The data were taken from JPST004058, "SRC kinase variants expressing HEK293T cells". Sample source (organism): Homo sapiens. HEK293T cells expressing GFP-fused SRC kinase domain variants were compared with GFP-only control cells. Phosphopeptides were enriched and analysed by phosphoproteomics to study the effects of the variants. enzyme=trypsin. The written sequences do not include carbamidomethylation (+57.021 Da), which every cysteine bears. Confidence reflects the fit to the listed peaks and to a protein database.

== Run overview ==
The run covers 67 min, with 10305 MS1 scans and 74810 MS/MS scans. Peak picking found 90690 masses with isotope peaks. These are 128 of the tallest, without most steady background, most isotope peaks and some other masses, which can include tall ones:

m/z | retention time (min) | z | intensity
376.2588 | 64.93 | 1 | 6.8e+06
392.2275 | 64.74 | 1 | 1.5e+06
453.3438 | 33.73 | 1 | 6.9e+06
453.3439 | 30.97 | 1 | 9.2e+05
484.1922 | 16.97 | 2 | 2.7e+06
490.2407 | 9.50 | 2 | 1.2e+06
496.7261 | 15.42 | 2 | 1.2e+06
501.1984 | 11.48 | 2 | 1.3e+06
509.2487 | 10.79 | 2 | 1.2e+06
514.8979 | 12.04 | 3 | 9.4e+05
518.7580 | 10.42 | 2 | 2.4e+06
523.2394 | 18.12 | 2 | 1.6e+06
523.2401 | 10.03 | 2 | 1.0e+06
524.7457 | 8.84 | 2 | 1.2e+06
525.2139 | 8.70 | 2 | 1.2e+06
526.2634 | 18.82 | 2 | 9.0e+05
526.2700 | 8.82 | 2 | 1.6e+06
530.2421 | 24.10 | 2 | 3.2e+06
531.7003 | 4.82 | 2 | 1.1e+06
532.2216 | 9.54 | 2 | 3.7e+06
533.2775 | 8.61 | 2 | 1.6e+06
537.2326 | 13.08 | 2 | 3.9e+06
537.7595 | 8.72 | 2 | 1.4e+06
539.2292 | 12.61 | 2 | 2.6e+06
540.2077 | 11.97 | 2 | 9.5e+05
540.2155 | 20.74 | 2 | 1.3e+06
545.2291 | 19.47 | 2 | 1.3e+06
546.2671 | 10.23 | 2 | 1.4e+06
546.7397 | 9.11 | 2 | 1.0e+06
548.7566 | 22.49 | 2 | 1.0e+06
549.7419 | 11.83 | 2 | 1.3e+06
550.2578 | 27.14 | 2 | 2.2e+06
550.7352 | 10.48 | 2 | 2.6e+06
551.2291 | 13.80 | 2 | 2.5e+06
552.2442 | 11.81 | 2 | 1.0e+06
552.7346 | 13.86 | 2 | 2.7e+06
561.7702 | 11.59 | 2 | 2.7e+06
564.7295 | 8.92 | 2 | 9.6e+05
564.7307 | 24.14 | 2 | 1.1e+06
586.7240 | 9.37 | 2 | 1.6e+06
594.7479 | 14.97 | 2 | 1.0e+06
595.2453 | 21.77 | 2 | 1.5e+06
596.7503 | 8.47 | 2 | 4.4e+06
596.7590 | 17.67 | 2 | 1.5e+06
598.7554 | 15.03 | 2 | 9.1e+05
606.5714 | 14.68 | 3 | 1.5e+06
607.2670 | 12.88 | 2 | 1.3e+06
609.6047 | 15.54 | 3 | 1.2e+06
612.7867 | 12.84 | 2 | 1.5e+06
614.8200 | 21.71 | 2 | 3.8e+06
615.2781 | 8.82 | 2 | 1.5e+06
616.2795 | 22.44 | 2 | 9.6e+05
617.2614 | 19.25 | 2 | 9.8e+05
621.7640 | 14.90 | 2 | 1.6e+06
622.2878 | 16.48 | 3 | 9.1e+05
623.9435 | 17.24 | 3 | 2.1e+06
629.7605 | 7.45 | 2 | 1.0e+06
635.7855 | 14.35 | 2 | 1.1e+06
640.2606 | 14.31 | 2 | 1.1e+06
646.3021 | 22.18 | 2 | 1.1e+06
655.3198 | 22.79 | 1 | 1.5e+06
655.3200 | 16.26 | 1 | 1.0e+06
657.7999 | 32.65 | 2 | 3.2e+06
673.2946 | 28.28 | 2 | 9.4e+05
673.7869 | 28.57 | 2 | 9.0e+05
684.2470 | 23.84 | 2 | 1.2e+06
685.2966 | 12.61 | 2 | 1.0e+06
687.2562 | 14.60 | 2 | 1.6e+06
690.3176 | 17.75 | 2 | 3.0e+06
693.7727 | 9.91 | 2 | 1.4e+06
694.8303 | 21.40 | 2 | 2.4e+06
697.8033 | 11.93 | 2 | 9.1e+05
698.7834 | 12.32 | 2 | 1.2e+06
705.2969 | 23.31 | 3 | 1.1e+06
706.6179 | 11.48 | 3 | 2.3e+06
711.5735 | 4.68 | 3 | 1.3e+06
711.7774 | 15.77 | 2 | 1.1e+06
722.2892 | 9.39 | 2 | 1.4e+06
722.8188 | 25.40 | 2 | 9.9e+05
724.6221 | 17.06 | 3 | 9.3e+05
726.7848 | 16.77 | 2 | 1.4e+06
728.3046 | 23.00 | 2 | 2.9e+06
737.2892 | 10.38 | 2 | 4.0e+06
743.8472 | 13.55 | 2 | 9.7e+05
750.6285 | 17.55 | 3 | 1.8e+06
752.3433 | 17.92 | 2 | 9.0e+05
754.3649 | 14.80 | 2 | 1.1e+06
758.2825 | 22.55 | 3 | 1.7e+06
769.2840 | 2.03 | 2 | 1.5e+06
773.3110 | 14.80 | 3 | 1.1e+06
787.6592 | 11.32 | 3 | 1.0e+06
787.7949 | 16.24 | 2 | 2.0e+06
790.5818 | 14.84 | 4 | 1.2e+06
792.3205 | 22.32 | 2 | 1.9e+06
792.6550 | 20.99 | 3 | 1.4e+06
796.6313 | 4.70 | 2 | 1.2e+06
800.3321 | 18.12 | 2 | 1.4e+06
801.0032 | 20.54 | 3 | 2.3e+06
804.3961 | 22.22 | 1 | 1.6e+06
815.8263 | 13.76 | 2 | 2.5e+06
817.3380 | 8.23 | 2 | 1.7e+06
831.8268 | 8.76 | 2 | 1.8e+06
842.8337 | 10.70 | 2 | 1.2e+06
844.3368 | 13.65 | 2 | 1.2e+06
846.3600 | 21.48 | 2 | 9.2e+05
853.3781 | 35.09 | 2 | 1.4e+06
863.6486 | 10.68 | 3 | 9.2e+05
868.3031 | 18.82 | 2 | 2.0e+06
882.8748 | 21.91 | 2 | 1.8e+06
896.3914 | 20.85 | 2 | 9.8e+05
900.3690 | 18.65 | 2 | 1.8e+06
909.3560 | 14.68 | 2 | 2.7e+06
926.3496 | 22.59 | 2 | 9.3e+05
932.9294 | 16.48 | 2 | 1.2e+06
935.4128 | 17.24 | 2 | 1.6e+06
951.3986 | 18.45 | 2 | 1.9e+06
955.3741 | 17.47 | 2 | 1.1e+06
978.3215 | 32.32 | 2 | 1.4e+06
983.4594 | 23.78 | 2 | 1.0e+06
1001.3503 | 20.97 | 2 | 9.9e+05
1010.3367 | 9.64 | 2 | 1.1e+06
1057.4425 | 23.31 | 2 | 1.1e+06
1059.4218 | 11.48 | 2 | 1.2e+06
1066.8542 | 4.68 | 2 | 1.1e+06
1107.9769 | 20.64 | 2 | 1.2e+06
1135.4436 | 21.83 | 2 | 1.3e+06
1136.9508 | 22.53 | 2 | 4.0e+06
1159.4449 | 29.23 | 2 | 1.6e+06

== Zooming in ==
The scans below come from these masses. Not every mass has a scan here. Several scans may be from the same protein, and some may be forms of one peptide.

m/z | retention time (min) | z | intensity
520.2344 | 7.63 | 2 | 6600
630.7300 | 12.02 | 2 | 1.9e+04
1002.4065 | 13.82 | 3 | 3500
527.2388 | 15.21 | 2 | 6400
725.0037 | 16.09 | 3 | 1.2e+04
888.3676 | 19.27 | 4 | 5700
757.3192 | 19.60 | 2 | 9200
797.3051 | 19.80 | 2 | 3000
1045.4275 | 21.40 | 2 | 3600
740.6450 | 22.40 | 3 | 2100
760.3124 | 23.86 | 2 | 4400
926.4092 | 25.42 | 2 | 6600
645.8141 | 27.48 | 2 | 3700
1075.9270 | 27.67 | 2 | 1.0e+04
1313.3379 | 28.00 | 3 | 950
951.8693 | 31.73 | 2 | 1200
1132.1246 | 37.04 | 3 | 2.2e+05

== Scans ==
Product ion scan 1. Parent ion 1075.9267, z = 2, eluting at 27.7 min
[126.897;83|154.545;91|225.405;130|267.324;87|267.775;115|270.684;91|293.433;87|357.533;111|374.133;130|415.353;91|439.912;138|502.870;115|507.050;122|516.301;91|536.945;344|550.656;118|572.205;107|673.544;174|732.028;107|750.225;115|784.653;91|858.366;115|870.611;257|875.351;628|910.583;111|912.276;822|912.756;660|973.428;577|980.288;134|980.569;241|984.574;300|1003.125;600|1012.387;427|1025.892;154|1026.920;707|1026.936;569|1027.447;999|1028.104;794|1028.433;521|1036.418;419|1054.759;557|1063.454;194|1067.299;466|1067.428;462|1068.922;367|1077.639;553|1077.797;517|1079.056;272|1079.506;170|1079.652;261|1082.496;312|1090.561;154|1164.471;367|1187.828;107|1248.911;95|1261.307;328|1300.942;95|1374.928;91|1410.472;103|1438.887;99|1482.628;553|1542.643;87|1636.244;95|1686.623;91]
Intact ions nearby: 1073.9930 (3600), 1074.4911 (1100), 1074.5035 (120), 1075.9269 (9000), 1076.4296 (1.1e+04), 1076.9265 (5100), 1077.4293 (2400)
Ranking: no confident match

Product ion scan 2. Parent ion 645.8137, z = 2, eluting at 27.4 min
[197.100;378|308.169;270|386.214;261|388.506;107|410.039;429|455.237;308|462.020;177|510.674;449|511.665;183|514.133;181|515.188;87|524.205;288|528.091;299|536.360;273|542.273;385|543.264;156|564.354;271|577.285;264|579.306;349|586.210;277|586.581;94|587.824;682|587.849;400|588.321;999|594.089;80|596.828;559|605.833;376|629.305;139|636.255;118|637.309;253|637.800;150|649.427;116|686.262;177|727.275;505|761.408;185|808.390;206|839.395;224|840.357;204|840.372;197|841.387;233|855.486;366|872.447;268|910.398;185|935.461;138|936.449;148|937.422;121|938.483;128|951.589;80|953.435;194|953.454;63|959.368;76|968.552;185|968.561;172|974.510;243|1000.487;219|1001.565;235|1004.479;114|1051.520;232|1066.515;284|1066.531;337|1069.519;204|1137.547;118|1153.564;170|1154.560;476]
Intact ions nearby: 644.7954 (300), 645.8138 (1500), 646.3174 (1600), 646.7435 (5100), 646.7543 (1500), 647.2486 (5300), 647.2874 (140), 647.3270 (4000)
Ranking: {"HSLLLSSS[+79.9663]PNR": 0.95}
Source protein: Isoform 3 of PABIR family member 2 (PABIR2, Q7Z309-3) (or a close relative)
Annotated peaks: 386.214: y(3); 727.275: y(6); 840.357: y(7); 953.454: y(8); 1066.531: y(9); 1153.564: y(10); 577.285: y(10)^2; 564.354: b(5); 455.237: y(4)-98; 542.273: y(5)-98; 629.305: y(6)-98; 968.552: y(9)-98; 197.100: a(2); 536.360: a(5); 596.828: prec-98^2; 637.309: prec-17^2

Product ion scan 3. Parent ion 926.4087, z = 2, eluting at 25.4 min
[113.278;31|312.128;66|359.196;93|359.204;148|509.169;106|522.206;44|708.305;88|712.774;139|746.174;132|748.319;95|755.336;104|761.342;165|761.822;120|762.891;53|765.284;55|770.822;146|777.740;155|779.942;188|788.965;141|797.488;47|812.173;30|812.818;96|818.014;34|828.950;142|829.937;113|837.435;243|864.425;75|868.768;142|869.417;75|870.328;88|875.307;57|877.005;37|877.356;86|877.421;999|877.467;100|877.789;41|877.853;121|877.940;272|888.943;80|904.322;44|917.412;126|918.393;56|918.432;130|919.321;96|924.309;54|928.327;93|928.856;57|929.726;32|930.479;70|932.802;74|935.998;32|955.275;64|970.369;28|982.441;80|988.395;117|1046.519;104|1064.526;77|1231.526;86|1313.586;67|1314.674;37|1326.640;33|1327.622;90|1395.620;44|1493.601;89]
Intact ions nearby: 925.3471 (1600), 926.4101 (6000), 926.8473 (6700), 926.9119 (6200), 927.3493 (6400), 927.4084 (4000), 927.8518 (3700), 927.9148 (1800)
Ranking: {"KTES[+79.9663]PIKLS[+79.9663]PAT[+79.9663]PSR": 0.35}
Source protein: ATPase MORC2 (MORC2, Q9Y6X9), if the peptide is right
Annotated peaks: 359.204: y(3); 708.305: y(6); 875.307: y(7); 988.395: y(8); 1326.640: y(11); 359.196: b(3); 864.425: b(7); 1493.601: b(12); 522.206: y(4)-18; 970.369: y(8)-18; 509.169: b(4)-17; 1046.519: b(9)-98; 1395.620: b(12)-98; 877.421: prec-98^2; 917.412: prec-18^2

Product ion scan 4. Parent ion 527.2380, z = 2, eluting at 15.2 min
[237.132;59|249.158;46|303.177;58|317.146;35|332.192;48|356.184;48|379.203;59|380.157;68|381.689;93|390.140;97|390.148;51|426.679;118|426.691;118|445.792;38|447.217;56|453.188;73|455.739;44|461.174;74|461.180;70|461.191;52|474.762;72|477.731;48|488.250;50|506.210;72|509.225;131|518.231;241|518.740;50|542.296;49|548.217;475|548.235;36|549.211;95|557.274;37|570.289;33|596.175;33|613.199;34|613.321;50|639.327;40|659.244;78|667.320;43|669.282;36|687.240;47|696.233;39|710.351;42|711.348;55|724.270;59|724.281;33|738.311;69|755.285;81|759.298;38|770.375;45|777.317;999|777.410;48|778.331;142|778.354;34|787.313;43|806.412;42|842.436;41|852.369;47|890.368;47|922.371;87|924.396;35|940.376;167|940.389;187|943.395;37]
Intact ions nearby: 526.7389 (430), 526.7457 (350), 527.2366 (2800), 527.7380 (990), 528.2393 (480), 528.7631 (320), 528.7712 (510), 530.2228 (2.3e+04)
Ranking: {"LYTQSAY[+79.9663]K": 0.99}
Source protein: Pre-mRNA-splicing factor ATP-dependent RNA helicase PRP16 (DHX38, Q92620)
Annotated peaks: 390.140: y(2); 461.180: y(3); 548.217: y(4); 777.317: y(6); 940.376: y(7); 659.244: y(5)-17; 759.298: y(6)-18; 380.157: y(6)-18^2; 922.371: y(7)-18; 488.250: b(4)-18; 249.158: a(2); 518.231: prec-18^2; 317.146: TQS internal

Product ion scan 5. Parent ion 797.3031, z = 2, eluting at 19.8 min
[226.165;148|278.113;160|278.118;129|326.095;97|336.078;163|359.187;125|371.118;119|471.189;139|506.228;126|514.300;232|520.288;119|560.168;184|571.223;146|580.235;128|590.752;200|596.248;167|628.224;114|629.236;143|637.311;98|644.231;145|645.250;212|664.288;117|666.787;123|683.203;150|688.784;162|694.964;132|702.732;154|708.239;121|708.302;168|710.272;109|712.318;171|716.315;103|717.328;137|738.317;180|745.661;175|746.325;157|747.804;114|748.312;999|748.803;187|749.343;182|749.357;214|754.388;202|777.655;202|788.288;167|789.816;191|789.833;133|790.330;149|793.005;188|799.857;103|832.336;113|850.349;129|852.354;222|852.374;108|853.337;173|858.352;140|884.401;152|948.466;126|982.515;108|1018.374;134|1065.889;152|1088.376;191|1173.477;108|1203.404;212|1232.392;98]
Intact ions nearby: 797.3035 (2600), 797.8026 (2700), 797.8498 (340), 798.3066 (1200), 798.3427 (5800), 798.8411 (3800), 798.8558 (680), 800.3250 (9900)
Ranking: {"YNLDASEEEDS[+79.9663]NK": 0.75, "YNLDAS[+79.9663]EEEDSNK": 0.10}
Same sequence; the site is what is uncertain.
Source protein: Zinc finger Ran-binding domain-containing protein 2 (ZRANB2, O95218)
Annotated peaks for the leading candidate: 1088.376: y(9); 1203.404: y(10); 278.113: b(2); 506.228: b(4); 664.288: b(6); 832.336: y(7)-98; 748.312: prec-98^2; 788.288: prec-18^2

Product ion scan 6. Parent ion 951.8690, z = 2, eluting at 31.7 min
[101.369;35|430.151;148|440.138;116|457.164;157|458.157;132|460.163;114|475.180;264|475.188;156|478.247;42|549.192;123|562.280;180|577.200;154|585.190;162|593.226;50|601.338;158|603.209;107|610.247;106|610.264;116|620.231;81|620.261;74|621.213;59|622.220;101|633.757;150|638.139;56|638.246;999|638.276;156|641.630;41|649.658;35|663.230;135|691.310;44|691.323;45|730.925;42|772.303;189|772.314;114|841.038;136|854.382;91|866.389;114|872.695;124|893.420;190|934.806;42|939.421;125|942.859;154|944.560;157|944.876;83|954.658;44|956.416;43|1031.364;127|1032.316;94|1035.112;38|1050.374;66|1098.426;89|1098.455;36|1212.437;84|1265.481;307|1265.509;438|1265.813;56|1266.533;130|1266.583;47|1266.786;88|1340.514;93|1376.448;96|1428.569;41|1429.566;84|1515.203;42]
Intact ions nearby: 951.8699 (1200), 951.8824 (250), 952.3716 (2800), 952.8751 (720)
Ranking: {"SSDANYPAY[+79.9663]YESWNR": 0.90}
Source protein: Histone-lysine N-methyltransferase SETD1A (SETD1A, O15047)
Annotated peaks: 562.280: y(4); 691.310: y(5); 854.382: y(6); 1265.509: y(9); 1428.569: y(10); 475.180: b(5); 638.246: b(6); 1212.437: b(10); 457.164: b(5)-18; 458.157: b(5)-17; 620.231: b(6)-18; 621.213: b(6)-17; 1031.364: b(9)-18; 610.247: a(6); 942.859: prec-18^2

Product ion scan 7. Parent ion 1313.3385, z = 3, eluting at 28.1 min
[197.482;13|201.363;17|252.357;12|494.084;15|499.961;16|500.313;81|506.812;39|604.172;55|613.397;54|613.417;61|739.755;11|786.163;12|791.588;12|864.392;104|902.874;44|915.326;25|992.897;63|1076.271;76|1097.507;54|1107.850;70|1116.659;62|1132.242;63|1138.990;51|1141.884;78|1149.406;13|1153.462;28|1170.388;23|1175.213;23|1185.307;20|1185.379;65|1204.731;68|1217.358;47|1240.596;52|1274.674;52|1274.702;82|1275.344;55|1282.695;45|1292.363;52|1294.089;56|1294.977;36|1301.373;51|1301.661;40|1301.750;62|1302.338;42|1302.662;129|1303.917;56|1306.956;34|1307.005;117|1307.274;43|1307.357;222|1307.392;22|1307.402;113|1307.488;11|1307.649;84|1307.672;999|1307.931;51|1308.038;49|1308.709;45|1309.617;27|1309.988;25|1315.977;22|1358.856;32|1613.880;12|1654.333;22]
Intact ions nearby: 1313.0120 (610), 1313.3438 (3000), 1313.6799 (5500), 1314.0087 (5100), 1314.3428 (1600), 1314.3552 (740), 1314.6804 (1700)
Ranking: no reliable match

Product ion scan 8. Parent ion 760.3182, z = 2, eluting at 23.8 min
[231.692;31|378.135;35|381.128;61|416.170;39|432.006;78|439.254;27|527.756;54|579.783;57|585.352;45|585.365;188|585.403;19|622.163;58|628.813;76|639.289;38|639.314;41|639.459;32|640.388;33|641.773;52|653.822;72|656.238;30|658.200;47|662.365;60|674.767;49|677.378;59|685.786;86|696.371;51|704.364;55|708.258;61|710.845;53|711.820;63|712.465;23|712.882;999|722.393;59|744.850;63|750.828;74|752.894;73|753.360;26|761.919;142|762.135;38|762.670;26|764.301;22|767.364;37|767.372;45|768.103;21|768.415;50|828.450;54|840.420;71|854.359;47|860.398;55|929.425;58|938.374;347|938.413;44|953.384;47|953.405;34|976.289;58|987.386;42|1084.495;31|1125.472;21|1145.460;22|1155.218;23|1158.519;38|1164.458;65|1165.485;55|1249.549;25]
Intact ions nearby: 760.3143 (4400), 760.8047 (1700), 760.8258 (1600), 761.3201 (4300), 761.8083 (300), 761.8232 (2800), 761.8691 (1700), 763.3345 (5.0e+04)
Ranking: {"S[+79.9663]RGLLGEAGGS[+79.9663]EAR": 0.30}
Source protein: NEDD4-binding protein 3 (N4BP3, O15049), if the peptide is right
Annotated peaks: 656.238: y(6); 381.128: b(3); 1145.460: b(11)

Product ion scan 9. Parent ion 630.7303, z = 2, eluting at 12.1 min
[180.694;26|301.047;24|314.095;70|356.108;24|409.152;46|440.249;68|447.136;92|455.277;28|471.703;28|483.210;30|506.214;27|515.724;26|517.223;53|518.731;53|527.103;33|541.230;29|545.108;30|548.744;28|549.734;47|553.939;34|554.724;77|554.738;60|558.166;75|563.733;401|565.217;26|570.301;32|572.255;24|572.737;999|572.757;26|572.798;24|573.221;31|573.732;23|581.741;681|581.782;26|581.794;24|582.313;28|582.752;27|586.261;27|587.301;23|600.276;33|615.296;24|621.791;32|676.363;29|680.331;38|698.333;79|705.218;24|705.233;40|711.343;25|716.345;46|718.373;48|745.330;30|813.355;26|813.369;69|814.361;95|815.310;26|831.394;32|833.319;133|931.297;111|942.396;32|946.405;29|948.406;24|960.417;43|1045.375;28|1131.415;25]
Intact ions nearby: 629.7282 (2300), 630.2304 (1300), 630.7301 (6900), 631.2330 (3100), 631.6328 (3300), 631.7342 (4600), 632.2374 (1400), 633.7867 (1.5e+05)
Ranking: {"ESLKEEDES[+79.9663]D": 0.99}
Source protein: Proteasome subunit alpha type-3 (PSMA3, P25788)
Annotated peaks: 301.047: y(2); 545.108: y(4); 931.297: y(7); 1131.415: y(9); 587.301: b(5); 716.345: b(6); 960.417: b(8); 447.136: y(4)-98; 527.103: y(4)-18; 705.218: y(6)-98; 833.319: y(7)-98; 946.405: y(8)-98; 517.223: y(9)-98^2; 440.249: b(4)-18; 698.333: b(6)-18; 813.369: b(7)-18; 814.361: b(7)-17; 942.396: b(8)-18; 471.703: b(8)-18^2; 581.741: prec-98^2

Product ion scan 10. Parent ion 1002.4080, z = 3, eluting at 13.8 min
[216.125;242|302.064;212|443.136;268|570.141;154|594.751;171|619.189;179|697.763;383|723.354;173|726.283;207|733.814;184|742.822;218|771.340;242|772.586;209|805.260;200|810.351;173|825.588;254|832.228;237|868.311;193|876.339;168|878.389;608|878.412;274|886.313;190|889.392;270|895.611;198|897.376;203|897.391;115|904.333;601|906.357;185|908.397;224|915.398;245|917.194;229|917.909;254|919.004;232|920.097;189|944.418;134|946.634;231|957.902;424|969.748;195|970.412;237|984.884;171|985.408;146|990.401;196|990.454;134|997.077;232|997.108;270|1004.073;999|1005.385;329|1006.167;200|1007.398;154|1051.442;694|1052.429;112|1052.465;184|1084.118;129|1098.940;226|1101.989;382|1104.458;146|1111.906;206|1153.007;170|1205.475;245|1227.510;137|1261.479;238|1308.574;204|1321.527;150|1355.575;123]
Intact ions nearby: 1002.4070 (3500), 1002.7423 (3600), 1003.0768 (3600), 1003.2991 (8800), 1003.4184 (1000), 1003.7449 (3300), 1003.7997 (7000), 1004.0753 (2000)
Ranking: {"S[+79.9663]SSTSSSTVTSSAGSEQQNQSSSGSESTDK": 0.20, "SSSTS[+79.9663]SSTVTSSAGSEQQNQSSSGSESTDK": 0.10, "SSS[+79.9663]TSSSTVTSSAGSEQQNQSSSGSESTDK": 0.10, "SS[+79.9663]STSSSTVTSSAGSEQQNQSSSGSESTDK": 0.05}
Same sequence; the site is what is uncertain.
Source protein: RING1 and YY1-binding protein (RYBP, Q8N488), if the peptide is right
Annotated peaks for the leading candidate: 810.351: y(8); 897.376: y(9); 1051.442: y(21)^2; 805.260: b(8); 904.333: b(9); 1005.385: b(10); 886.313: b(9)-18; 876.339: a(9); 969.748: prec-98^3

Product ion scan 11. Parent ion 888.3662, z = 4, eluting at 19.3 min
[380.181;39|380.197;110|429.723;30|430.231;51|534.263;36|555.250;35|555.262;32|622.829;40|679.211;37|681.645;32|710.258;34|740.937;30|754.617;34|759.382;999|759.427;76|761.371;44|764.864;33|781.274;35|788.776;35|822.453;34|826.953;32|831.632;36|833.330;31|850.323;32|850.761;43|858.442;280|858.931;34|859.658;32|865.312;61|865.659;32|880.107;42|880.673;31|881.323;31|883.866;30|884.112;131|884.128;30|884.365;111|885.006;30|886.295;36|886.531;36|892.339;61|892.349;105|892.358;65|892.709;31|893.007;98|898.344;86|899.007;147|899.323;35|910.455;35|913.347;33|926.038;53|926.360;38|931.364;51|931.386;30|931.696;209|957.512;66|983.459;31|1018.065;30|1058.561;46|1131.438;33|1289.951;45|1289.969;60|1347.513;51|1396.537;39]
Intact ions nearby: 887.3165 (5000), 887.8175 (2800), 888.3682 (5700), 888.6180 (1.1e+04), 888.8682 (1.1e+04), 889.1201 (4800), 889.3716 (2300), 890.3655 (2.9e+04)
Ranking: not identified

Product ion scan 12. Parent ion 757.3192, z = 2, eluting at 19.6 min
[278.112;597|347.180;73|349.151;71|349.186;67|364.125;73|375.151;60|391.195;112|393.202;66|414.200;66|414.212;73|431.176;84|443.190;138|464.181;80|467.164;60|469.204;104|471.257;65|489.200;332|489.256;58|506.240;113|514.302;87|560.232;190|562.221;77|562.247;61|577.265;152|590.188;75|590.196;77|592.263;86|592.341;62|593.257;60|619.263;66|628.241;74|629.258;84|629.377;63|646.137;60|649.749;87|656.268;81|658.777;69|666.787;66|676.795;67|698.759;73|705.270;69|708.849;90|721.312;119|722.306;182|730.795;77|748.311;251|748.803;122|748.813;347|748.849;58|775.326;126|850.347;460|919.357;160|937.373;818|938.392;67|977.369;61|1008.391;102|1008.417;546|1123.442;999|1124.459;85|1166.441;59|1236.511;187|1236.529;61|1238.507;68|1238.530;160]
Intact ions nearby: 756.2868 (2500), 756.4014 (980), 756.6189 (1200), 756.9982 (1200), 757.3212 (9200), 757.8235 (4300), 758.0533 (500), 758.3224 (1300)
Ranking: {"YNLDASEEEDSNK": 0.99}
Source protein: Zinc finger Ran-binding domain-containing protein 2 (ZRANB2, O95218)
Annotated peaks: 592.263: y(5); 721.312: y(6); 850.347: y(7); 937.373: y(8); 1008.417: y(9); 1123.442: y(10); 562.221: y(10)^2; 1236.529: y(11); 278.112: b(2); 391.195: b(3); 577.265: b(5); 1166.441: b(10); 919.357: y(8)-18; 666.787: y(12)-18^2; 489.200: b(4)-17; 560.232: b(5)-17; 775.326: b(7)-18; 748.311: prec-18^2; 748.803: prec-17^2; 414.200: NLDA internal; 748.813: prec-18^2 13C

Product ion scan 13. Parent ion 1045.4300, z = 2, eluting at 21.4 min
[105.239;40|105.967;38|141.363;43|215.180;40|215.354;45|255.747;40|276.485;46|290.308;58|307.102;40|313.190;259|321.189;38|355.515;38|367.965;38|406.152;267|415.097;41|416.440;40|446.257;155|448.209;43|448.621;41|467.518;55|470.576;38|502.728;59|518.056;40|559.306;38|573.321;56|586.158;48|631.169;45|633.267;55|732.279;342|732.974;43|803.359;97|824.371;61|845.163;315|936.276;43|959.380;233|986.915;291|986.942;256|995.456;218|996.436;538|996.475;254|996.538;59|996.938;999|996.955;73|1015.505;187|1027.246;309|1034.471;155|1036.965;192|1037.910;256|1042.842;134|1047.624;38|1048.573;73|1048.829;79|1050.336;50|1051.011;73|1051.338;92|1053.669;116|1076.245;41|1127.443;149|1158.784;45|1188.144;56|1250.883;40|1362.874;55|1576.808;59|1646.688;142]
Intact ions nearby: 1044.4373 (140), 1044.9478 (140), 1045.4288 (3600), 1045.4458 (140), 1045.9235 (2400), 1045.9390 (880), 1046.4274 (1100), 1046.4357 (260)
Ranking: {"KDSNELSDS[+79.9663]AGEEDSADLK": 0.30, "KDSNELS[+79.9663]DSAGEEDSADLK": 0.25, "GRCESGRCMCWPGYTGR": 0.15}
Source protein: ATPase MORC2 (MORC2, Q9Y6X9), if the peptide is right
Annotated peaks for the leading candidate: 446.257: y(4); 1034.471: y(10); 1127.443: b(10); 996.436: prec-98^2; 996.938: prec-98^2 13C

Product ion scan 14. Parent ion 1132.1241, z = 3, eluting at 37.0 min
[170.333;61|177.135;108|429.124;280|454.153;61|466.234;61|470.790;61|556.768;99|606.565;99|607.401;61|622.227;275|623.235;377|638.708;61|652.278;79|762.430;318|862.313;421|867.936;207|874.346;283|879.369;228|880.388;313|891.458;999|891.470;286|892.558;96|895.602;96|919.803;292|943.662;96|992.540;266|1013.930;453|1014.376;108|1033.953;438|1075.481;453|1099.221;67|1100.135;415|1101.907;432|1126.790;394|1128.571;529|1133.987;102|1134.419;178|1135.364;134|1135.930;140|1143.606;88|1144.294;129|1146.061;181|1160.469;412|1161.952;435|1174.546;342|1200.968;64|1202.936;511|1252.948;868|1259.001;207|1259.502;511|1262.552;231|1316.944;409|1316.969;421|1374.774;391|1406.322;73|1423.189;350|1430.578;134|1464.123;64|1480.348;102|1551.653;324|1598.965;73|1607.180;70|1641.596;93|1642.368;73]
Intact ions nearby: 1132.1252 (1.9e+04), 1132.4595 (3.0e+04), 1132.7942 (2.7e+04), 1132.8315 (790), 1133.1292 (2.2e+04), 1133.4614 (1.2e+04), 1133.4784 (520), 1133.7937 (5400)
Ranking: {"FEEESKEPVADEEEEDS[+79.9663]DDDVEPITEFR": 0.90}
Source protein: Methylosome subunit pICln (CLNS1A, P54105)
Annotated peaks: 891.458: y(7); 1430.578: y(24)^2; 622.227: b(5); 879.369: b(7); 1075.481: b(9); 1202.936: b(20)^2; 1316.969: b(22)^2; 1200.968: y(20)-18^2

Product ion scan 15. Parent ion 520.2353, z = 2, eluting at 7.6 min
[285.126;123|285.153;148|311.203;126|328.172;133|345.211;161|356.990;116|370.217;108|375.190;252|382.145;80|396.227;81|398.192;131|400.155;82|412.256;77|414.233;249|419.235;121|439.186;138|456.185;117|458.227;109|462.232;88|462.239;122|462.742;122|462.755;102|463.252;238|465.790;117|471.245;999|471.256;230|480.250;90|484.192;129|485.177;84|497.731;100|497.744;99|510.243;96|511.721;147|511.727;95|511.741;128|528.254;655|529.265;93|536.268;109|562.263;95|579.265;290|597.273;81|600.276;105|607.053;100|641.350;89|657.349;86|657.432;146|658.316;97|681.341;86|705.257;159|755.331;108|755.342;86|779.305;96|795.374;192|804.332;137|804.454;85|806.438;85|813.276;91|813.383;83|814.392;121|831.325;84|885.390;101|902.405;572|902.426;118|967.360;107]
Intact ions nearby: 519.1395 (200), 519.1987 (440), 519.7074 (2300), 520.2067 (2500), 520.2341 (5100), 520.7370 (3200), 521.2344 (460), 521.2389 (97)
Ranking: {"HFDKS[+79.9663]PTK": 0.99}
Source protein: S phase cyclin A-associated protein in the endoplasmic reticulum (SCAPER, Q9BY12)
Annotated peaks: 345.211: y(3); 755.331: y(6); 902.405: y(7); 400.155: b(3); 528.254: b(4); 414.233: y(4)-98; 657.349: y(6)-98; 382.145: b(3)-18; 510.243: b(4)-18; 597.273: b(5)-98; 795.374: b(7)-98; 398.192: b(7)-98^2; 471.245: prec-98^2; 511.721: prec-17^2

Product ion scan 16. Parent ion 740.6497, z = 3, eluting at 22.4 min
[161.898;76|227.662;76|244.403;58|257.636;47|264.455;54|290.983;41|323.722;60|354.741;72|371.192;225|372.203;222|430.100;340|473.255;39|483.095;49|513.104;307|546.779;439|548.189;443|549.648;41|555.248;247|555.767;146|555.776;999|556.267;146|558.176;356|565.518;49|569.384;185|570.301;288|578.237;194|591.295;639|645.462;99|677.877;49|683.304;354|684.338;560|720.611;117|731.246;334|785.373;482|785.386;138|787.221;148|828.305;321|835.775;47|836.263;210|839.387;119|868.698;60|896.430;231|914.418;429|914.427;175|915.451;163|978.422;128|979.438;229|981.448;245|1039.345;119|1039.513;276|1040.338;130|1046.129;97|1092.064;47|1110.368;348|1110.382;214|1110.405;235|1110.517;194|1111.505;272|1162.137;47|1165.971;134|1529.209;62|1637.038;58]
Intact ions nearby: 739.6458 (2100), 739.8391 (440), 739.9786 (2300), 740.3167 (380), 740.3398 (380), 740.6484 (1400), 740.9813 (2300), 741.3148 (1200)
Ranking: {"EHLDDY[+79.9663]GEAPVETDGEHVK": 0.90}
Source protein: Ski-like protein (SKIL, P12757)
Annotated peaks: 684.338: y(6); 914.418: y(8); 555.776: y(10)^2; 591.295: y(11)^2; 1039.345: b(8); 1110.382: b(9); 430.100: Y[+79.9663]GE internal

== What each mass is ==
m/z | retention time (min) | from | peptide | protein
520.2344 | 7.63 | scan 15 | HFDKS[+79.9663]PTK | SCAPER
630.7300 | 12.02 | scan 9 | ESLKEEDES[+79.9663]D | PSMA3
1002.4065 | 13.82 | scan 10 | S[+79.9663]SSTSSSTVTSSAGSEQQNQSSSGSESTDK (only a guess) | RYBP, if the peptide is right
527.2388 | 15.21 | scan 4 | LYTQSAY[+79.9663]K | DHX38
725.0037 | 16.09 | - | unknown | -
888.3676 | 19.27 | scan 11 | unknown | -
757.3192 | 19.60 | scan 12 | YNLDASEEEDSNK | ZRANB2
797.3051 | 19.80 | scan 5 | YNLDASEEEDS[+79.9663]NK (site uncertain) | ZRANB2
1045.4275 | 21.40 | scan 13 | KDSNELSDS[+79.9663]AGEEDSADLK (only a guess) | MORC2, if the peptide is right
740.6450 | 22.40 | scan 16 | EHLDDY[+79.9663]GEAPVETDGEHVK | SKIL
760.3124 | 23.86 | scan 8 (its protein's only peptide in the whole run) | S[+79.9663]RGLLGEAGGS[+79.9663]EAR (only a guess) | N4BP3, if the peptide is right (rests on one peptide)
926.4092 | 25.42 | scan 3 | KTES[+79.9663]PIKLS[+79.9663]PAT[+79.9663]PSR (only a guess) | MORC2, if the peptide is right
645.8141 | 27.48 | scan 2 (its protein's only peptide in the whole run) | HSLLLSSS[+79.9663]PNR | PABIR2 (or a close relative) (rests on one peptide)
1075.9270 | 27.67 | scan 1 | unknown | -
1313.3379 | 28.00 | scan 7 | unknown | -
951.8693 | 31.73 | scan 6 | SSDANYPAY[+79.9663]YESWNR | SETD1A
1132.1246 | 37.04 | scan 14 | FEEESKEPVADEEEEDS[+79.9663]DDDVEPITEFR | CLNS1A